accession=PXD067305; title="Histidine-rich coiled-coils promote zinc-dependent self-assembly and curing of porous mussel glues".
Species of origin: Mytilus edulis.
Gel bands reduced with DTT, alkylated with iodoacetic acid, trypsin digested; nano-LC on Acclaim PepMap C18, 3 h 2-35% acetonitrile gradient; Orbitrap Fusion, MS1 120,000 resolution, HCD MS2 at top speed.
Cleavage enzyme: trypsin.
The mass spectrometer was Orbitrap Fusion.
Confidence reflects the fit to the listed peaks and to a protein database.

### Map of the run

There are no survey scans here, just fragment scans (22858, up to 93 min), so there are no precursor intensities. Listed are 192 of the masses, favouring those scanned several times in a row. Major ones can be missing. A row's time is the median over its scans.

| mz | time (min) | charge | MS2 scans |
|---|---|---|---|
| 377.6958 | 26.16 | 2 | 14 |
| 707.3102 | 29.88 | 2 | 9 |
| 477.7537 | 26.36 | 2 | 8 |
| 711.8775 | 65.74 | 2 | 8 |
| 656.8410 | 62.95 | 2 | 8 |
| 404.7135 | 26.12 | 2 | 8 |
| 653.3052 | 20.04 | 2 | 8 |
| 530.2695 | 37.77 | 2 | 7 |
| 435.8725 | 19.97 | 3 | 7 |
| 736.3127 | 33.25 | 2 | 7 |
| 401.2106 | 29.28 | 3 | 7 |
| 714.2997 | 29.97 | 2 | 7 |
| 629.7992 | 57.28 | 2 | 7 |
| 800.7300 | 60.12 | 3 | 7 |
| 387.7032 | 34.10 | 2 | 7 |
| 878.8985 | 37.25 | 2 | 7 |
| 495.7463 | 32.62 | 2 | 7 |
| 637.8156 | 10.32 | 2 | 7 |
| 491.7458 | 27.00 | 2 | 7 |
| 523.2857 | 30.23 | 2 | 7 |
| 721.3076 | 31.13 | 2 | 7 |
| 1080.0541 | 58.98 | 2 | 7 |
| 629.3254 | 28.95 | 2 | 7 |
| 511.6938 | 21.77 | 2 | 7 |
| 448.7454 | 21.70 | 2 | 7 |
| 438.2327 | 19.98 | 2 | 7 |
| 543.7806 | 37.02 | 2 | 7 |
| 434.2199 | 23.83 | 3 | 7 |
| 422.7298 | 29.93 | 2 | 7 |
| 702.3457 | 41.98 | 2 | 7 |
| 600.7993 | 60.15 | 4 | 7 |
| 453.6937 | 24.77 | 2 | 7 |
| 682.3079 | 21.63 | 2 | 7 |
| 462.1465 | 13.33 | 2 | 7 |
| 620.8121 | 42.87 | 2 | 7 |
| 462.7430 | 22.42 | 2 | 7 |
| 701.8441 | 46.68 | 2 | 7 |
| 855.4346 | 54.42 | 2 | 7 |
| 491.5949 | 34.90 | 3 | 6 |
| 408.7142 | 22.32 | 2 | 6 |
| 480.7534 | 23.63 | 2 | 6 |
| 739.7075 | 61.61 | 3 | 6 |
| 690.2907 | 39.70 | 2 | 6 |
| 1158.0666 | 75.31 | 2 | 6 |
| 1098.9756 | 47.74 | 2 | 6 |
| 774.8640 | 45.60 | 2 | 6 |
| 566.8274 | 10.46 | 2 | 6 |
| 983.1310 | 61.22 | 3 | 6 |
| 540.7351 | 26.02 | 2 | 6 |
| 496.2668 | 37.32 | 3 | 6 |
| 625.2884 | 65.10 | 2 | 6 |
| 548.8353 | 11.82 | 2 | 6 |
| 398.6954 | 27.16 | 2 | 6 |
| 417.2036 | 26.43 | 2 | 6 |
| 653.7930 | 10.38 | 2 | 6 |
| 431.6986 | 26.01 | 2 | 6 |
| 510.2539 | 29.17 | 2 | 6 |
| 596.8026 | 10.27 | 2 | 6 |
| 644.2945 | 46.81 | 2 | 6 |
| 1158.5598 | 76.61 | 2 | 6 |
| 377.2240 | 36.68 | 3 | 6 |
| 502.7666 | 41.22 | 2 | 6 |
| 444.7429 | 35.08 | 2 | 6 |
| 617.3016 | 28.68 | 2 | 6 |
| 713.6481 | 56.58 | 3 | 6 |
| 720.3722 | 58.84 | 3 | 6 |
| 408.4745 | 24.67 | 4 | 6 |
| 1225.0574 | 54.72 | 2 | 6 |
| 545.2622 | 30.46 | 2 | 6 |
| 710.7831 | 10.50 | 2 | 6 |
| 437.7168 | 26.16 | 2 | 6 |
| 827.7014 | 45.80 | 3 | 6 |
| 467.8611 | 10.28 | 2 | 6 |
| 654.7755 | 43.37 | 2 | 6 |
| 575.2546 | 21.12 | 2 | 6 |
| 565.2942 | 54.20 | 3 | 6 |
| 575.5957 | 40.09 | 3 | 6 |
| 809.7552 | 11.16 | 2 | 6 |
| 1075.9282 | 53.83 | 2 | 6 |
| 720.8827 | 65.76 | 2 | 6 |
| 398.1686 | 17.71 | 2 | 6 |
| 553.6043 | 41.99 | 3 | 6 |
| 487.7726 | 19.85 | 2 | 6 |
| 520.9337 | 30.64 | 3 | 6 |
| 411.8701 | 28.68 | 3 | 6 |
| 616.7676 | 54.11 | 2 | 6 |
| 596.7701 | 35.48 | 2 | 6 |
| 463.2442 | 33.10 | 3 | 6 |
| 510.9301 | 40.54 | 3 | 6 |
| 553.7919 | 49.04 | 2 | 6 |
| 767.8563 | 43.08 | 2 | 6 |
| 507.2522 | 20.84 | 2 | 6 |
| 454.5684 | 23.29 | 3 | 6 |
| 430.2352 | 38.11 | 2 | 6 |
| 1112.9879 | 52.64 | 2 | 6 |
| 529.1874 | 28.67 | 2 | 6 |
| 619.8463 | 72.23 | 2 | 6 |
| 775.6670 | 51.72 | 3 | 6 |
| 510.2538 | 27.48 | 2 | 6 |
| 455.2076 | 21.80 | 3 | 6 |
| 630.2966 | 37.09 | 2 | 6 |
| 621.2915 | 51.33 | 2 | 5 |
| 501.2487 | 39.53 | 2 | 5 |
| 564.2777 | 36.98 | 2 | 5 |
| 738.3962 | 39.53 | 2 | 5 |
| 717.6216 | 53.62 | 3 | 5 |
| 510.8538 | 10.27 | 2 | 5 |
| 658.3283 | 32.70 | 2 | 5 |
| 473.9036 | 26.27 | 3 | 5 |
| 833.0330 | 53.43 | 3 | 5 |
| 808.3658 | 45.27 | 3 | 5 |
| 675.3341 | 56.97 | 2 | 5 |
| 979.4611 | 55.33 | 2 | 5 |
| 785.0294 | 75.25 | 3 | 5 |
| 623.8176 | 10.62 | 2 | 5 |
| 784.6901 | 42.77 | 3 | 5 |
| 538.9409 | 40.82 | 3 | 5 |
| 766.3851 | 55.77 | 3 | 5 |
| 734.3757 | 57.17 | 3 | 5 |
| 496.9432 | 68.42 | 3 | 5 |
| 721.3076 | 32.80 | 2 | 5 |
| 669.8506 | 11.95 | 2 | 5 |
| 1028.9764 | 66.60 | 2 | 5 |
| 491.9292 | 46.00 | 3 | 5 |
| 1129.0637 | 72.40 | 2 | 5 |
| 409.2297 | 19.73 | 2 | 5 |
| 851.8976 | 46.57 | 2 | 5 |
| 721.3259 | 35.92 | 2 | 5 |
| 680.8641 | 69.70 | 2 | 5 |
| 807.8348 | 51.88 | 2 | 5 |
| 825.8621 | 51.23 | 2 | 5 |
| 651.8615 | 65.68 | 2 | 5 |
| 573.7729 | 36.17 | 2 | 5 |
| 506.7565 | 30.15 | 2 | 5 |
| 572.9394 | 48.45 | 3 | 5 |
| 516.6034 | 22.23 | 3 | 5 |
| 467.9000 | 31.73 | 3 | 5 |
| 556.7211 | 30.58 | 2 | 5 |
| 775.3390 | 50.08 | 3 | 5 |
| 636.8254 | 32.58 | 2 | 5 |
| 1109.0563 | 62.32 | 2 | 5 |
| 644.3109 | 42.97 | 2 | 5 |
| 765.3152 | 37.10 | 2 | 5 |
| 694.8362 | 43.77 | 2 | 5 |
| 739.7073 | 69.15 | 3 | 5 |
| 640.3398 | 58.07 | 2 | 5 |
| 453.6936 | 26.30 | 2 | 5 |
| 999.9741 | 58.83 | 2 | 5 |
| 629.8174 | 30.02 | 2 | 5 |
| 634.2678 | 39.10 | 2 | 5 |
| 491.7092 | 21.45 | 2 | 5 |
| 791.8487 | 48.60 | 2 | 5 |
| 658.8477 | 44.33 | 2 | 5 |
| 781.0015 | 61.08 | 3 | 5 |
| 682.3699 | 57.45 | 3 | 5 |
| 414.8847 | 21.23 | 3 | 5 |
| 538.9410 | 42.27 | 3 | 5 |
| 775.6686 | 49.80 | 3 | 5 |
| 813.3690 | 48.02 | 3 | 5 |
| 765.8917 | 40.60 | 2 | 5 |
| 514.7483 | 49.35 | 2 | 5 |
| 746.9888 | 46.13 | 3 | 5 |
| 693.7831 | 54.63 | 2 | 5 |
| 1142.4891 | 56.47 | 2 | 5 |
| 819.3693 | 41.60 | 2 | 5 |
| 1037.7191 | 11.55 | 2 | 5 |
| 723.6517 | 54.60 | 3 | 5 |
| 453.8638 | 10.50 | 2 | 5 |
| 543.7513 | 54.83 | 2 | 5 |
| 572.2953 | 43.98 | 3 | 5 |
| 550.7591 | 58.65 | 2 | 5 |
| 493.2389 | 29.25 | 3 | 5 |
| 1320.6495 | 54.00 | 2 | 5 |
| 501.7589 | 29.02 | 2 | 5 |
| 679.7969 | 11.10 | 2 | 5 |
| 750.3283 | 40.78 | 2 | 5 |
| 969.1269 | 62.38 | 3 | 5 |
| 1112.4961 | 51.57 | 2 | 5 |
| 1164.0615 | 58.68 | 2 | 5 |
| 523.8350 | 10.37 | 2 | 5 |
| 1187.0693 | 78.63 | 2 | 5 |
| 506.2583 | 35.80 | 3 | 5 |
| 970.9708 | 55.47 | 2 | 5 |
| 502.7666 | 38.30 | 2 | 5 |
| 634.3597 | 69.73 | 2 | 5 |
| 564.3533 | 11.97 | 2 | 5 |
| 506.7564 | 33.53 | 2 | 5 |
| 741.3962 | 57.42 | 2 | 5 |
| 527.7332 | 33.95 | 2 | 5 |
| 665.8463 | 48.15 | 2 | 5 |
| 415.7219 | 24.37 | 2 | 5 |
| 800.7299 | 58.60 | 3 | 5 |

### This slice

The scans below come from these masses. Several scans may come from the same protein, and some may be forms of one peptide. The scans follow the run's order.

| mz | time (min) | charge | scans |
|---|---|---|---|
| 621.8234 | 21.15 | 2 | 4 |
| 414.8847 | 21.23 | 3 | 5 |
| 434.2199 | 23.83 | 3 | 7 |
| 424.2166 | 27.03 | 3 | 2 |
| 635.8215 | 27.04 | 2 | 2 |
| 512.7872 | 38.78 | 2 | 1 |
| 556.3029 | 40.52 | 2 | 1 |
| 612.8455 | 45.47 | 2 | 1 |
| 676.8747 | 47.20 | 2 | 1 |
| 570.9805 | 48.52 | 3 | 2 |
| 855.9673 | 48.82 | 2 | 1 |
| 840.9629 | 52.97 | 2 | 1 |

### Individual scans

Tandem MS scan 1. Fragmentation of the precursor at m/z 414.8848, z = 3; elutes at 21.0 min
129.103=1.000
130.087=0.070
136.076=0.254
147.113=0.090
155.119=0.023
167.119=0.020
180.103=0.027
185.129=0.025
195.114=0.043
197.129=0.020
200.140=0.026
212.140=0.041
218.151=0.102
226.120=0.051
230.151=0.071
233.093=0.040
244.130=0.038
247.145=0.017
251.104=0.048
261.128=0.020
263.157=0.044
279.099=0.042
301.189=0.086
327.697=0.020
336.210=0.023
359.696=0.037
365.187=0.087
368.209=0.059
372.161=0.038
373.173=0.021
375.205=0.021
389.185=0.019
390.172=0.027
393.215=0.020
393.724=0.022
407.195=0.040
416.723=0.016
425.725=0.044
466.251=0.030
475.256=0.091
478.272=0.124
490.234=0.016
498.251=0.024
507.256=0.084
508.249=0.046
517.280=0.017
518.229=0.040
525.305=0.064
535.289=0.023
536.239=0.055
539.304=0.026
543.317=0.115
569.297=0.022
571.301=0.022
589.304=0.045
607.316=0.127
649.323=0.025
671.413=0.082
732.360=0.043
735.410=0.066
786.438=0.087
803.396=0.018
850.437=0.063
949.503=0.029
Peak annotations:
147.113: y1
218.151: y2
365.187: y3
478.272: y4
607.316: y5
735.410: y6
368.209: y6++
850.437: y7
425.725: y7++
507.256: y8++
571.301: y9++
230.151: b2
393.215: b3
129.103: y1-H2O
130.087: y1-NH3
200.140: y2-H2O
301.189: y3-CH4SO
543.317: y5-CH4SO
589.304: y5-H2O
671.413: y6-CH4SO
336.210: y6-CH4SO++
359.696: y6-NH3++
786.438: y7-CH4SO
393.724: y7-CH4SO++
949.503: y8-CH4SO
475.256: y8-CH4SO++
498.251: y8-H2O++
539.304: y9-CH4SO++
212.140: b2-H2O
375.205: b3-H2O
490.234: b4-H2O
372.161: int. ELM[+15.9949]-H2O
373.173: int. DKE
390.172: int. ELM[+15.9949]
407.195: int. KYD
535.289: int. KYDK
536.239: int. YDKE
136.076: Imm-Y
Assignment: TKYDKELM[+15.9949]AK - high
Protein: Paramyosin (MEDL_24660, A0A8S3RM96)

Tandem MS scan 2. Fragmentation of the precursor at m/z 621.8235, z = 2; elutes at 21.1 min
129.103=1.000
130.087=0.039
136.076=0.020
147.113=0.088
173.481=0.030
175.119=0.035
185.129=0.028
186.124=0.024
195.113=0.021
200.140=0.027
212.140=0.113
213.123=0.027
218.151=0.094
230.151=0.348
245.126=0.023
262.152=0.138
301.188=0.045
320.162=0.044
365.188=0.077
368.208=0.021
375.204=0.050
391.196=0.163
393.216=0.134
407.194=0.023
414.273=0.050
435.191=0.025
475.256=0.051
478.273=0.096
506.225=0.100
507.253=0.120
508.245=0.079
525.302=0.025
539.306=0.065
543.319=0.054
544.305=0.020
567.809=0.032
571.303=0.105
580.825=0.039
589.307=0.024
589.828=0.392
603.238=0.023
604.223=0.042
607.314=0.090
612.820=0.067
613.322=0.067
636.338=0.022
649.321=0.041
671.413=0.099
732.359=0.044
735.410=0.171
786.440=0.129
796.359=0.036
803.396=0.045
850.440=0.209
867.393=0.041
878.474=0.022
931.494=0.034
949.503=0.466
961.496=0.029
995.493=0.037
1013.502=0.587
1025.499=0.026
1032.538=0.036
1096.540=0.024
The same neutral mass as scan 1, in a different charge state and at about the same time. Shared peaks include that scan's y3, y4, y5, y6, y6++, y7, y8++ and y9++.
Peak annotations:
147.113: y1
218.151: y2
365.188: y3
478.273: y4
607.314: y5
735.410: y6
368.208: y6++
850.440: y7
1013.502: y8
507.253: y8++
571.303: y9++
230.151: b2
393.216: b3
508.245: b4
636.338: b5
878.474: b7
1025.499: b8
1096.540: b9
129.103: y1-H2O
130.087: y1-NH3
200.140: y2-H2O
301.188: y3-CH4SO
414.273: y4-CH4SO
543.319: y5-CH4SO
589.307: y5-H2O
671.413: y6-CH4SO
786.440: y7-CH4SO
949.503: y8-CH4SO
995.493: y8-H2O
475.256: y8-CH4SO++
539.306: y9-CH4SO++
212.140: b2-H2O
213.123: b2-NH3
375.204: b3-H2O
1032.538: b9-CH4SO
589.828: p-CH4SO++
612.820: p-H2O++
407.194: int. KYD
136.076: Imm-Y
613.322: p-H2O++ isotope
Assignment: TKYDKELM[+15.9949]AK - high
Protein: Paramyosin (MEDL_24660, A0A8S3RM96)

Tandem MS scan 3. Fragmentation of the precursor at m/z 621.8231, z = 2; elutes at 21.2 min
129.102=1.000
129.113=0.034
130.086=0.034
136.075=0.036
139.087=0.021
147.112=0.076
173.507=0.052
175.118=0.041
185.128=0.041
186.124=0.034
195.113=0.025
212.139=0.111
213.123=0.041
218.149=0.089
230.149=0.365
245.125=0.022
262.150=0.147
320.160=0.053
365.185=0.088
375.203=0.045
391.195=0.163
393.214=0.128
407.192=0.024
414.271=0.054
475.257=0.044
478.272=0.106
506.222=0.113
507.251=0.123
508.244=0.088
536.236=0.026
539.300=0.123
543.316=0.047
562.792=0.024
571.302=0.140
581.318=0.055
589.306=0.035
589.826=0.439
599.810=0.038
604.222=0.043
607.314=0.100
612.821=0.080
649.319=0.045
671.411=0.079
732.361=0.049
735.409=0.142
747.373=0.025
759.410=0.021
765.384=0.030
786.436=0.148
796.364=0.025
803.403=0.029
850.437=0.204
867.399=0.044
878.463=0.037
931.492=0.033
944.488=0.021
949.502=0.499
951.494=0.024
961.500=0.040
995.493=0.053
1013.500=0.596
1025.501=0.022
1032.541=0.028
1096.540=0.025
The same precursor as scan 2 and at about the same time. The peaks in common include that scan's y3, y4, y5, y6, y7, y8, y8++ and y9++.
Peak annotations:
147.112: y1
218.149: y2
365.185: y3
478.272: y4
607.314: y5
735.409: y6
850.437: y7
1013.500: y8
507.251: y8++
571.302: y9++
230.149: b2
393.214: b3
508.244: b4
765.384: b6
878.463: b7
1025.501: b8
1096.540: b9
129.102: y1-H2O
130.086: y1-NH3
414.271: y4-CH4SO
543.316: y5-CH4SO
589.306: y5-H2O
671.411: y6-CH4SO
786.436: y7-CH4SO
949.502: y8-CH4SO
995.493: y8-H2O
475.257: y8-CH4SO++
539.300: y9-CH4SO++
562.792: y9-NH3++
212.139: b2-H2O
213.123: b2-NH3
375.203: b3-H2O
747.373: b6-H2O
961.500: b8-CH4SO
1032.541: b9-CH4SO
589.826: p-CH4SO++
612.821: p-H2O++
407.192: int. KYD
536.236: int. YDKE
136.075: Imm-Y
Assignment: TKYDKELM[+15.9949]AK - high
Protein: Paramyosin (MEDL_24660, A0A8S3RM96)

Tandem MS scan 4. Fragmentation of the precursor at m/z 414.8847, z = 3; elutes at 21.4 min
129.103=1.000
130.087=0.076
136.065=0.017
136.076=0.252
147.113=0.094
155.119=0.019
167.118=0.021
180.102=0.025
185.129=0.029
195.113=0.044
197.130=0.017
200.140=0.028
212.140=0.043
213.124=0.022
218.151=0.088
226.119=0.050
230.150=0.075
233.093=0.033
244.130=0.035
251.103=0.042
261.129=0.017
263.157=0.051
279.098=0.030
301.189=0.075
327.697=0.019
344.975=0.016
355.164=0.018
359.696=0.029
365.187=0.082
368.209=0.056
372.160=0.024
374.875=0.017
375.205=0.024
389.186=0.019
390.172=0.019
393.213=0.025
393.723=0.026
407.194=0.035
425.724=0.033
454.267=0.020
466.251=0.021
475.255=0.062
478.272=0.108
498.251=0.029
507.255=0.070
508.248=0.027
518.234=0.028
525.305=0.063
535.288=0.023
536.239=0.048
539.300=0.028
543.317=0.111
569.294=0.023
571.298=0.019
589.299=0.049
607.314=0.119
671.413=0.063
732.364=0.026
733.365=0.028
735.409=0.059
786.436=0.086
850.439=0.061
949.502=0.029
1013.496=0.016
Same neutral mass as scan 2, at another charge and at about the same time. Recurring here: that scan's y4, y5, y6, y6++, y7, y8, y8++ and y9++.
Peak annotations:
147.113: y1
218.151: y2
365.187: y3
478.272: y4
607.314: y5
735.409: y6
368.209: y6++
850.439: y7
425.724: y7++
1013.496: y8
507.255: y8++
571.298: y9++
230.150: b2
393.213: b3
508.248: b4
129.103: y1-H2O
130.087: y1-NH3
200.140: y2-H2O
301.189: y3-CH4SO
543.317: y5-CH4SO
589.299: y5-H2O
671.413: y6-CH4SO
359.696: y6-NH3++
786.436: y7-CH4SO
393.723: y7-CH4SO++
949.502: y8-CH4SO
475.255: y8-CH4SO++
498.251: y8-H2O++
539.300: y9-CH4SO++
212.140: b2-H2O
213.124: b2-NH3
375.205: b3-H2O
372.160: int. ELM[+15.9949]-H2O
390.172: int. ELM[+15.9949]
407.194: int. KYD
535.288: int. KYDK
536.239: int. YDKE
136.076: Imm-Y
Assignment: TKYDKELM[+15.9949]AK - high
Protein: Paramyosin (MEDL_24660, A0A8S3RM96)

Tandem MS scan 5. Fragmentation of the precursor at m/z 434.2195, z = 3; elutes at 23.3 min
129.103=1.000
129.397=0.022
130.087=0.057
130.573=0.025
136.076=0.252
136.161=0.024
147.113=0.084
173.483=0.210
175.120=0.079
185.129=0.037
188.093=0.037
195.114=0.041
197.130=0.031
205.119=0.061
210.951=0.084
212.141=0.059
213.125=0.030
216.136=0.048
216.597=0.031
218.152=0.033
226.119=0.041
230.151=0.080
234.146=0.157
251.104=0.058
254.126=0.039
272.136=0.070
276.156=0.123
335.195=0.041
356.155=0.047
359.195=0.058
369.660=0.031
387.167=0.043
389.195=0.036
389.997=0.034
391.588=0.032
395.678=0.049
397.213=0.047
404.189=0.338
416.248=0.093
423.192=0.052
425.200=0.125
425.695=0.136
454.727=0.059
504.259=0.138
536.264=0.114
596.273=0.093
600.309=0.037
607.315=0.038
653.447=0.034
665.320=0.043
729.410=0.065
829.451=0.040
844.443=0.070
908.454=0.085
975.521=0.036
Peak annotations:
147.113: y1
218.152: y2
607.315: y5
397.213: y6++
908.454: y7
454.727: y7++
536.264: y8++
600.309: y9++
230.151: b2
129.103: y1-H2O
130.087: y1-NH3
844.443: y7-CH4SO
504.259: y8-CH4SO++
212.141: b2-H2O
213.125: b2-NH3
136.076: Imm-Y
Assignment: TKYDK[+58.0055]ELM[+15.9949]AK - very low; or TKYDKELM[+15.9949]AK[+58.0055] - very low
Protein: Paramyosin (MEDL_24660, A0A8S3RM96), if the peptide is right

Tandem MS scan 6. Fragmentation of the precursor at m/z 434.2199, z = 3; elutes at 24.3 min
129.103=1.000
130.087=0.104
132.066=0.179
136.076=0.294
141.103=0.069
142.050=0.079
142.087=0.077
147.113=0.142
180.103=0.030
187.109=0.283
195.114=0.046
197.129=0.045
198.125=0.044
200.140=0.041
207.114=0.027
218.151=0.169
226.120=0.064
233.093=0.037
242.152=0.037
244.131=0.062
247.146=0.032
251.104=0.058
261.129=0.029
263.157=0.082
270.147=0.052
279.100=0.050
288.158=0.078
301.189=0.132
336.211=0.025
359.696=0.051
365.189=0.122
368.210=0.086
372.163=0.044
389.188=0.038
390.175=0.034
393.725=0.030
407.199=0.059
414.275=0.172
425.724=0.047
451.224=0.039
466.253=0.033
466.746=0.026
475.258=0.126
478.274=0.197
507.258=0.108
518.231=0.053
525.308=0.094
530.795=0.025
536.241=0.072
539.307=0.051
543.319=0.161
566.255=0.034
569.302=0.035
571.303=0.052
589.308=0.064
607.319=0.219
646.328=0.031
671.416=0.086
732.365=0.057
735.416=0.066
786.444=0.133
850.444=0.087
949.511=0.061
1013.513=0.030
Against scan 1, the neutral mass is about 58.01 Da heavier. Shared peaks include that scan's y3, y4, y5, y6, y6++, y7, y7++ and y8++. Shifted by that mass: scan 1's b2 to 288.158, b3 to 451.224.
Peak annotations:
147.113: y1
218.151: y2
365.189: y3
478.274: y4
607.319: y5
735.416: y6
368.210: y6++
850.444: y7
425.724: y7++
1013.513: y8
507.258: y8++
288.158: b2
451.224: b3
566.255: b4
129.103: y1-H2O
130.087: y1-NH3
200.140: y2-H2O
301.189: y3-CH4SO
414.275: y4-CH4SO
543.319: y5-CH4SO
589.308: y5-H2O
671.416: y6-CH4SO
336.211: y6-CH4SO++
359.696: y6-NH3++
786.444: y7-CH4SO
393.725: y7-CH4SO++
949.511: y8-CH4SO
475.258: y8-CH4SO++
270.147: b2-H2O
372.163: int. ELM[+15.9949]-H2O
390.175: int. ELM[+15.9949]
407.199: int. YDK
536.241: int. YDKE
136.076: Imm-Y
Assignment: TK[+58.0055]YDKELM[+15.9949]AK - low
Protein: Paramyosin (MEDL_24660, A0A8S3RM96), if the peptide is right

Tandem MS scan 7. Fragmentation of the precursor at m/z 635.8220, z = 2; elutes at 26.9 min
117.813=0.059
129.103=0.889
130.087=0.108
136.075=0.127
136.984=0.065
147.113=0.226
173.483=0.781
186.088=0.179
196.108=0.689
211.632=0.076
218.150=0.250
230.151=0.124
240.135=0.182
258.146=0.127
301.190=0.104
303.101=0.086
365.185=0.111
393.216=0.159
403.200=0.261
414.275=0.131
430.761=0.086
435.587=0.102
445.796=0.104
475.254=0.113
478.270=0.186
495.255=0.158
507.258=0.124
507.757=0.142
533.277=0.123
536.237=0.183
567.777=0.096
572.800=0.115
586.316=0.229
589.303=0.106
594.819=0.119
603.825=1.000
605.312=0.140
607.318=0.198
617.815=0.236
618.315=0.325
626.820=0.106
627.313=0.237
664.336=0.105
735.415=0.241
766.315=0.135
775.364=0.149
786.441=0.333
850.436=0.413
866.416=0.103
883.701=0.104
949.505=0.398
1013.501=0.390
Compared with scan 1, this peptide measures about 28.00 Da heavier. Shared peaks include scan 1's y1, y2, y3, y4, y5, y6, y7 and y8++. Moved by the same mass: scan 1's b2 to 258.146.
Peak annotations:
147.113: y1
218.150: y2
365.185: y3
478.270: y4
607.318: y5
735.415: y6
850.436: y7
1013.501: y8
507.258: y8++
258.146: b2
536.237: b4
664.336: b5
129.103: y1-H2O
130.087: y1-NH3
301.190: y3-CH4SO
414.275: y4-CH4SO
589.303: y5-H2O
786.441: y7-CH4SO
949.505: y8-CH4SO
475.254: y8-CH4SO++
240.135: b2-H2O
403.200: b3-H2O
775.364: b6-H2O
230.151: a2
393.216: a3
603.825: p-CH4SO++
626.820: p-H2O++
627.313: p-NH3++
136.075: Imm-Y
507.757: y8++ isotope
Assignment: [+27.9949]-TKYDKELM[+15.9949]AK - medium; or T[+27.9949]KYDKELM[+15.9949]AK - very low
Protein: Paramyosin (MEDL_24660, A0A8S3RM96)

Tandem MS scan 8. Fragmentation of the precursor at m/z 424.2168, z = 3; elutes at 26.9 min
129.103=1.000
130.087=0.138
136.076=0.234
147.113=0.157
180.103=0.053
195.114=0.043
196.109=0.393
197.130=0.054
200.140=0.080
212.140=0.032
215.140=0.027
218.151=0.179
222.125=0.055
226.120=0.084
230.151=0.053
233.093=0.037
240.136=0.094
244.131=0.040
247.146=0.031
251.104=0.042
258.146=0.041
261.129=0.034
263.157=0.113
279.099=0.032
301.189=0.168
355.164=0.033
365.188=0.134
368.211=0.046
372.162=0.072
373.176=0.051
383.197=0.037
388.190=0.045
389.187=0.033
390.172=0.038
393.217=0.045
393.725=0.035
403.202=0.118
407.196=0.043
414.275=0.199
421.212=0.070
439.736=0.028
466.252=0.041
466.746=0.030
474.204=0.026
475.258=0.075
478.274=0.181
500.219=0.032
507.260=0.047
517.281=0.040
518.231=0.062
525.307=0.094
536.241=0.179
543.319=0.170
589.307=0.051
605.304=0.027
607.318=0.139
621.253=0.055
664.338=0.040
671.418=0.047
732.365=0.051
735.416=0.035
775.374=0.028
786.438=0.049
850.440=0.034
Relative to scan 1, the neutral mass is about 28.00 Da heavier. Recurring here: scan 1's y2, y3, y4, y5, y6, y6++, y7 and y8++. Shifted by that mass: scan 1's b2 to 258.146, b3 to 421.212.
Peak annotations:
147.113: y1
218.151: y2
365.188: y3
478.274: y4
607.318: y5
735.416: y6
368.211: y6++
850.440: y7
507.260: y8++
258.146: b2
421.212: b3
536.241: b4
664.338: b5
129.103: y1-H2O
130.087: y1-NH3
200.140: y2-H2O
301.189: y3-CH4SO
414.275: y4-CH4SO
543.319: y5-CH4SO
589.307: y5-H2O
671.418: y6-CH4SO
786.438: y7-CH4SO
475.258: y8-CH4SO++
240.136: b2-H2O
403.202: b3-H2O
518.231: b4-H2O
775.374: b6-H2O
388.190: b6-H2O++
230.151: a2
393.217: a3
355.164: int. DKE-H2O
372.162: int. ELM[+15.9949]-H2O
373.176: int. DKE
390.172: int. ELM[+15.9949]
407.196: int. KYD
136.076: Imm-Y
Assignment: [+27.9949]-TKYDKELM[+15.9949]AK - fairly high; or T[+27.9949]KYDKELM[+15.9949]AK - very low
Protein: Paramyosin (MEDL_24660, A0A8S3RM96)

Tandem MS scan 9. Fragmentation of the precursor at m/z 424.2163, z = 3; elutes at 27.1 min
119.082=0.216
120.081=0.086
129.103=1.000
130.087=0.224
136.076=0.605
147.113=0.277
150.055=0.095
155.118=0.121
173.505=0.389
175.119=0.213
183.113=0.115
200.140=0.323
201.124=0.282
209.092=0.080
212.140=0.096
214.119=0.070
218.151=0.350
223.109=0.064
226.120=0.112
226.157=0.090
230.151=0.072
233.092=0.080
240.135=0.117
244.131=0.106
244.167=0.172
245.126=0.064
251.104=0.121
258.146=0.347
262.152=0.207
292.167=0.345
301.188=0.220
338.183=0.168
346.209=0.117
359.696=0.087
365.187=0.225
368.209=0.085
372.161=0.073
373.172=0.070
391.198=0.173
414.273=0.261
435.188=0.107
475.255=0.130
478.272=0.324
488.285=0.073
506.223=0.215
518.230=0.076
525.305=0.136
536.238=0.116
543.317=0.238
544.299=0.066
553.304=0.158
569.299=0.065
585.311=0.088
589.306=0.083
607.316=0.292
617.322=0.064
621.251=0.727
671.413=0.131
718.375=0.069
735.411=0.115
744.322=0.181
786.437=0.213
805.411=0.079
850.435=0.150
Same precursor as scan 8 and at about the same time. Shared peaks include scan 8's y1, y2, y3, y4, y5, y6, y6++ and y7.
Peak annotations:
147.113: y1
218.151: y2
365.187: y3
478.272: y4
607.316: y5
735.411: y6
368.209: y6++
850.435: y7
258.146: b2
536.238: b4
129.103: y1-H2O
130.087: y1-NH3
200.140: y2-H2O
201.124: y2-NH3
301.188: y3-CH4SO
414.273: y4-CH4SO
543.317: y5-CH4SO
589.306: y5-H2O
671.413: y6-CH4SO
359.696: y6-NH3++
786.437: y7-CH4SO
240.135: b2-H2O
518.230: b4-H2O
230.151: a2
373.172: int. DKE
136.076: Imm-Y
Assignment: [+27.9949]-TKYDKELM[+15.9949]AK - medium; or TK[+27.9949]YDKELM[+15.9949]AK - very low; or T[+27.9949]KYDKELM[+15.9949]AK - very low
Protein: Paramyosin (MEDL_24660, A0A8S3RM96)

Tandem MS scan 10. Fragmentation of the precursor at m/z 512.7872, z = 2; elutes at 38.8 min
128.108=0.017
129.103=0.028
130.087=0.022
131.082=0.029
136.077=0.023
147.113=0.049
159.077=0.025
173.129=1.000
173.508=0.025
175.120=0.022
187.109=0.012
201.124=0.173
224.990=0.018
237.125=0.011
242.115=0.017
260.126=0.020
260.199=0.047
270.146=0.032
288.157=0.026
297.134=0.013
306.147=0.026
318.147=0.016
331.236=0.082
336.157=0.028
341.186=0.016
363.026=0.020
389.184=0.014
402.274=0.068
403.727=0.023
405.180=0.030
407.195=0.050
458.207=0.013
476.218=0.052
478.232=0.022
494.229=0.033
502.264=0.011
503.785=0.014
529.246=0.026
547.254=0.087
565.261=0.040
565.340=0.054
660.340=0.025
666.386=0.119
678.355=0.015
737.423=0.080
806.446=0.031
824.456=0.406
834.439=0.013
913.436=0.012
Peak annotations:
147.113: y1
260.199: y2
331.236: y3
402.274: y4
565.340: y5
666.386: y6
737.423: y7
824.456: y8
201.124: b2
288.157: b3
129.103: y1-H2O
130.087: y1-NH3
806.446: y8-H2O
403.727: y8-H2O++
270.146: b3-H2O
341.186: b4-H2O
173.129: a2
503.785: p-H2O++
131.082: int. SA-CO
159.077: int. SA
242.115: int. SAT-H2O
260.126: int. SAT
306.147: int. YAA
318.147: int. ATY-H2O
336.157: int. ATY
407.195: int. ATYA
136.077: Imm-Y
Assignment: SLSATYAALK - high
Protein: Paramyosin (MEDL_24660, A0A8S3RM96)

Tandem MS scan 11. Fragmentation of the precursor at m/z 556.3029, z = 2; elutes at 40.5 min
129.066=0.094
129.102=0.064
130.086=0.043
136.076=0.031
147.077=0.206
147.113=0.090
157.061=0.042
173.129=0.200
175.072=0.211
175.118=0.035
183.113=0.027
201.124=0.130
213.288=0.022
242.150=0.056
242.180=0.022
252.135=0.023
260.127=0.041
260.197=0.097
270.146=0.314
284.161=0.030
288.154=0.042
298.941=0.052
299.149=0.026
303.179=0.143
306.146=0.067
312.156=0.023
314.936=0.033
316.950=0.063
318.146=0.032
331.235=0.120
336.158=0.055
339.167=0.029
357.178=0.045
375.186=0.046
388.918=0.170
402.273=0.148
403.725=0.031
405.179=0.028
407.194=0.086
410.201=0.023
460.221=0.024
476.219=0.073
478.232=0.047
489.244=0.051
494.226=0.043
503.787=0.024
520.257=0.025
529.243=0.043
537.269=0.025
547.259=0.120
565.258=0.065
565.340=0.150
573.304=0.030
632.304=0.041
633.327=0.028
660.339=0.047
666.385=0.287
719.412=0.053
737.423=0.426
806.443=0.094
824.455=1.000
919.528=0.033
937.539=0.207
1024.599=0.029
Compared with scan 10, this peptide measures about 87.03 Da heavier. Shared peaks include that scan's y1, y2, y3, y4, y5, y6, y7 and y8. Moved by the same mass: that scan's b2 to 288.154 (b3 here), b3 to 375.186 (b4 here).
Peak annotations:
147.113: y1
260.197: y2
331.235: y3
402.273: y4
565.340: y5
666.385: y6
737.423: y7
824.455: y8
937.539: y9
175.072: b2
288.154: b3
375.186: b4
129.102: y1-H2O
130.086: y1-NH3
719.412: y7-H2O
806.443: y8-H2O
403.725: y8-H2O++
919.528: y9-H2O
503.787: y10-H2O++
157.061: b2-H2O
270.146: b3-H2O
357.178: b4-H2O
147.077: a2
173.129: int. SL-CO
183.113: int. SL-H2O
201.124: int. SL
260.127: int. SAT
306.146: int. YAA
318.146: int. ATY-H2O
336.158: int. ATY
407.194: int. ATYA
136.076: Imm-Y
Assignment: SSLSATYAALK - high
Protein: Paramyosin (MEDL_24660, A0A8S3RM96)

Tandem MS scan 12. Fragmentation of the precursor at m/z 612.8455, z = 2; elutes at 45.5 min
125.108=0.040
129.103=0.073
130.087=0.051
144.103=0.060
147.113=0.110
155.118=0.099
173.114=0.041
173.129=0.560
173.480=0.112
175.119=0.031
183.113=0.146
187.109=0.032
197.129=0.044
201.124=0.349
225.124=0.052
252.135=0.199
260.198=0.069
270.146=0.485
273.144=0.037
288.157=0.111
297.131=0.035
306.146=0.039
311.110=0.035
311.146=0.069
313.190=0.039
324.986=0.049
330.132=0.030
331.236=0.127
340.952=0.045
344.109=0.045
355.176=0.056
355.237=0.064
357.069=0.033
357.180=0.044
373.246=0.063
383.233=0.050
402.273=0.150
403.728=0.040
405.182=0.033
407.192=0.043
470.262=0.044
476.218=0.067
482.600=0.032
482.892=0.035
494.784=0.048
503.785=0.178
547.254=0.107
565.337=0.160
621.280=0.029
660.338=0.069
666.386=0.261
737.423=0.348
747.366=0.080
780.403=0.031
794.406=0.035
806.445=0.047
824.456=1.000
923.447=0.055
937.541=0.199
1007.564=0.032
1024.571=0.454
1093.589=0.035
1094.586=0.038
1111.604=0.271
Relative to scan 11, this peptide measures about 113.09 Da heavier. Shared peaks include scan 11's y2, y3, y4, y5, y6, y7, y8 and y9. Shifted by that mass: scan 11's b2 to 288.157 (b3 here).
Peak annotations:
147.113: y1
260.198: y2
331.236: y3
402.273: y4
565.337: y5
666.386: y6
737.423: y7
824.456: y8
937.541: y9
1024.571: y10
1111.604: y11
201.124: b2
288.157: b3
129.103: y1-H2O
130.087: y1-NH3
806.445: y8-H2O
403.728: y8-H2O++
503.785: y10-H2O++
1093.589: y11-H2O
1094.586: y11-NH3
183.113: b2-H2O
270.146: b3-H2O
383.233: b4-H2O
470.262: b5-H2O
173.129: a2
306.146: int. YAA
407.192: int. ATYA
Assignment: LSSLSATYAALK - high
Protein: Paramyosin (MEDL_24660, A0A8S3RM96)

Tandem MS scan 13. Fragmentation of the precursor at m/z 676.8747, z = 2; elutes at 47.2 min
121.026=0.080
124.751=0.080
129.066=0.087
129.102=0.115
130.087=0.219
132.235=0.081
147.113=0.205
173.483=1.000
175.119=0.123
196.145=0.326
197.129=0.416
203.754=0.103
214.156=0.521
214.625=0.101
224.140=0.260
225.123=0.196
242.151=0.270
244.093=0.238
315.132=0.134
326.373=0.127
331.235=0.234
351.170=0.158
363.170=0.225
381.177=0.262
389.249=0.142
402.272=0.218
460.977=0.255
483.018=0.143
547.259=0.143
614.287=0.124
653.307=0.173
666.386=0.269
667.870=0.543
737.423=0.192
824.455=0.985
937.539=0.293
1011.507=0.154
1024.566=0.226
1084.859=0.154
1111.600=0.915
Compared with scan 12, this peptide measures about 128.06 Da heavier. Shared peaks include scan 12's y3, y4, y6, y7, y8, y9, y10 and y11.
Peak annotations:
147.113: y1
331.235: y3
402.272: y4
666.386: y6
737.423: y7
824.455: y8
937.539: y9
1024.566: y10
1111.600: y11
242.151: b2
129.102: y1-H2O
130.087: y1-NH3
224.140: b2-H2O
225.123: b2-NH3
214.156: a2
667.870: p-H2O++
Assignment: QLSSLSATYAALK - high
Protein: Paramyosin (MEDL_24660, A0A8S3RM96)

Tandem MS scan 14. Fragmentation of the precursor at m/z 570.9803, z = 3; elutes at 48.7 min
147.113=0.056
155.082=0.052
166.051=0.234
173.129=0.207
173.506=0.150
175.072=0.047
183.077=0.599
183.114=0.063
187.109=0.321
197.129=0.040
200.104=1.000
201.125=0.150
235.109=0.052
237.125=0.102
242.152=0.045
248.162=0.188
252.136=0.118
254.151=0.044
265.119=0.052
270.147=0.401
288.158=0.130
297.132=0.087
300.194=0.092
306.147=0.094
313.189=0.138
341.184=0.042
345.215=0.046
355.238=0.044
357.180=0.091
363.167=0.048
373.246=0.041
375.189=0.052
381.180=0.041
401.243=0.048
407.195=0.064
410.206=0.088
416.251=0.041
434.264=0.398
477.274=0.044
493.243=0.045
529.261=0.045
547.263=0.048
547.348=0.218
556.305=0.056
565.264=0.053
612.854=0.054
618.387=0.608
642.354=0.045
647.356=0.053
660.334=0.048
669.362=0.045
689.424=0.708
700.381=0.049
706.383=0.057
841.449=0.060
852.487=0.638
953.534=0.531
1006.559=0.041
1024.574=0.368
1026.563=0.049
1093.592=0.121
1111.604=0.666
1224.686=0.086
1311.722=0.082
Relative to scan 13, the neutral mass is about 358.18 Da heavier. Recurring here: that scan's y1. Shifted by that mass: scan 13's y3 to 689.424 (y6 here), y6 to 1024.574 (y9 here).
Peak annotations:
147.113: y1
248.162: y2
434.264: y3
547.348: y4
618.387: y5
689.424: y6
345.215: y6++
852.487: y7
953.534: y8
477.274: y8++
1024.574: y9
1111.604: y10
556.305: y10++
1224.686: y11
612.854: y11++
1311.722: y12
200.104: b2
313.189: b3
416.251: y3-H2O
1006.559: y9-H2O
1093.592: y10-H2O
647.356: y12-H2O++
183.077: b2-NH3
669.362: b7-H2O
841.449: b9-H2O
173.129: int. LS-CO
175.072: int. SS
183.114: int. LS-H2O
201.125: int. LS
235.109: int. YA
237.125: int. TY-CO
242.152: int. QL
265.119: int. TY
270.147: int. K[+58.0055]T-H2O
288.158: int. K[+58.0055]T
300.194: int. LK[+58.0055]
306.147: int. YAA
375.189: int. SSLS
401.243: int. LK[+58.0055]T
407.195: int. ATYA
Assignment: AQLSSLSATYAALK[+58.0055]TK - medium
Protein: Paramyosin (MEDL_24660, A0A8S3RM96), if the peptide is right

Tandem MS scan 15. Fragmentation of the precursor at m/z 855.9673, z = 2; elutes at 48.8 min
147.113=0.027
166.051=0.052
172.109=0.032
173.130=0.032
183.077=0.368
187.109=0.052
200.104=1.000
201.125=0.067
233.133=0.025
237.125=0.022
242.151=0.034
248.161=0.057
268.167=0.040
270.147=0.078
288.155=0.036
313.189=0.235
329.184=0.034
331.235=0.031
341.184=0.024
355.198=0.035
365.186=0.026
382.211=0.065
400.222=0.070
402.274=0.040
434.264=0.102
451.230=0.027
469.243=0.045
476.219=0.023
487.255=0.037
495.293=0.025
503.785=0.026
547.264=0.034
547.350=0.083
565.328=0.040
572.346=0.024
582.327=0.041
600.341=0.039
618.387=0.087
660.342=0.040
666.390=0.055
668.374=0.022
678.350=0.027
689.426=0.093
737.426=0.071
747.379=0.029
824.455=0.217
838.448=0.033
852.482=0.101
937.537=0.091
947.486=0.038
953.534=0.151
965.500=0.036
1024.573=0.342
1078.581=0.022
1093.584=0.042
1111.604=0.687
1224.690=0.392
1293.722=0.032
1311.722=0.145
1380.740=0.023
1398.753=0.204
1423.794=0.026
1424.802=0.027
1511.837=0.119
Compared with scan 13, this peptide measures about 358.19 Da heavier. The peaks in common include scan 13's y1. Shifted by that mass: scan 13's b2 to 600.341 (b6 here), y3 to 689.426 (y6 here), y6 to 1024.573 (y9 here).
Peak annotations:
147.113: y1
248.161: y2
434.264: y3
547.350: y4
618.387: y5
689.426: y6
852.482: y7
953.534: y8
1024.573: y9
1111.604: y10
1224.690: y11
1311.722: y12
1398.753: y13
1511.837: y14
200.104: b2
313.189: b3
400.222: b4
487.255: b5
600.341: b6
503.785: y9-H2O++
1093.584: y10-H2O
1293.722: y12-H2O
1380.740: y13-H2O
183.077: b2-NH3
382.211: b4-H2O
469.243: b5-H2O
582.327: b6-H2O
172.109: a2
572.346: a6
173.130: int. LS-CO
201.125: int. LS
242.151: int. QL
270.147: int. K[+58.0055]T-H2O
288.155: int. K[+58.0055]T
329.184: int. QLS
Assignment: AQLSSLSATYAALK[+58.0055]TK - medium
Protein: Paramyosin (MEDL_24660, A0A8S3RM96), if the peptide is right

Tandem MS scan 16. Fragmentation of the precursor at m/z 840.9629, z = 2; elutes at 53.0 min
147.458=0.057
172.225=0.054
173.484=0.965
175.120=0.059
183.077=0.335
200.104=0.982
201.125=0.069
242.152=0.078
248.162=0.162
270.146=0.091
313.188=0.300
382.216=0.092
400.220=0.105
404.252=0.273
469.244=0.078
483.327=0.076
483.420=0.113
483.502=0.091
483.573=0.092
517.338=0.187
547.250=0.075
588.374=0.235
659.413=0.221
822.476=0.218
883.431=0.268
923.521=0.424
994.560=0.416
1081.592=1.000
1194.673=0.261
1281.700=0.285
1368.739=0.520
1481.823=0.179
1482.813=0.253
Peak annotations:
248.162: y2
404.252: y3
517.338: y4
588.374: y5
659.413: y6
822.476: y7
923.521: y8
994.560: y9
1081.592: y10
1194.673: y11
1281.700: y12
1368.739: y13
1481.823: y14
200.104: b2
313.188: b3
400.220: b4
183.077: b2-NH3
469.244: b5-H2O
201.125: int. LS
242.152: int. QL
1482.813: y14 isotope
Assignment: AQLSSLSATYAALK[+27.9949]TK - fairly high
Protein: Paramyosin (MEDL_24660, A0A8S3RM96)

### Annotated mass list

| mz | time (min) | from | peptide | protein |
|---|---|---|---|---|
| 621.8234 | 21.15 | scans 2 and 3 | TKYDKELM[+15.9949]AK | Paramyosin (A0A8S3RM96) |
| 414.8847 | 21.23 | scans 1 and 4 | TKYDKELM[+15.9949]AK | Paramyosin (A0A8S3RM96) |
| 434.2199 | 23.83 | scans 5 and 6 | TK[+58.0055]YDKELM[+15.9949]AK (uncertain) | Paramyosin (A0A8S3RM96), if the peptide is right |
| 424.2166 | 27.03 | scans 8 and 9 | [+27.9949]-TKYDKELM[+15.9949]AK (site uncertain) | Paramyosin (A0A8S3RM96) |
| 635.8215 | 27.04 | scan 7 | [+27.9949]-TKYDKELM[+15.9949]AK (site uncertain) | Paramyosin (A0A8S3RM96) |
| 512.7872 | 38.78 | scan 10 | SLSATYAALK | Paramyosin (A0A8S3RM96) |
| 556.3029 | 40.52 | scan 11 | SSLSATYAALK | Paramyosin (A0A8S3RM96) |
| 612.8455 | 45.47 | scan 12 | LSSLSATYAALK | Paramyosin (A0A8S3RM96) |
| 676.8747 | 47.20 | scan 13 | QLSSLSATYAALK | Paramyosin (A0A8S3RM96) |
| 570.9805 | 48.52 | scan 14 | AQLSSLSATYAALK[+58.0055]TK (uncertain) | Paramyosin (A0A8S3RM96), if the peptide is right |
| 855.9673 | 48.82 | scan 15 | AQLSSLSATYAALK[+58.0055]TK (uncertain) | Paramyosin (A0A8S3RM96), if the peptide is right |
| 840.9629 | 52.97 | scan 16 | AQLSSLSATYAALK[+27.9949]TK | Paramyosin (A0A8S3RM96) |

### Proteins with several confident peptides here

- Scans 1, 2, 3, 4, 7, 8, 9, 10, 11, 12, 13 and 16: 6 peptides of Paramyosin (MEDL_24660, A0A8S3RM96). These scans cover residues 285-308 of its 869 residues. Scans 5, 6, 14 and 15 may belong here too.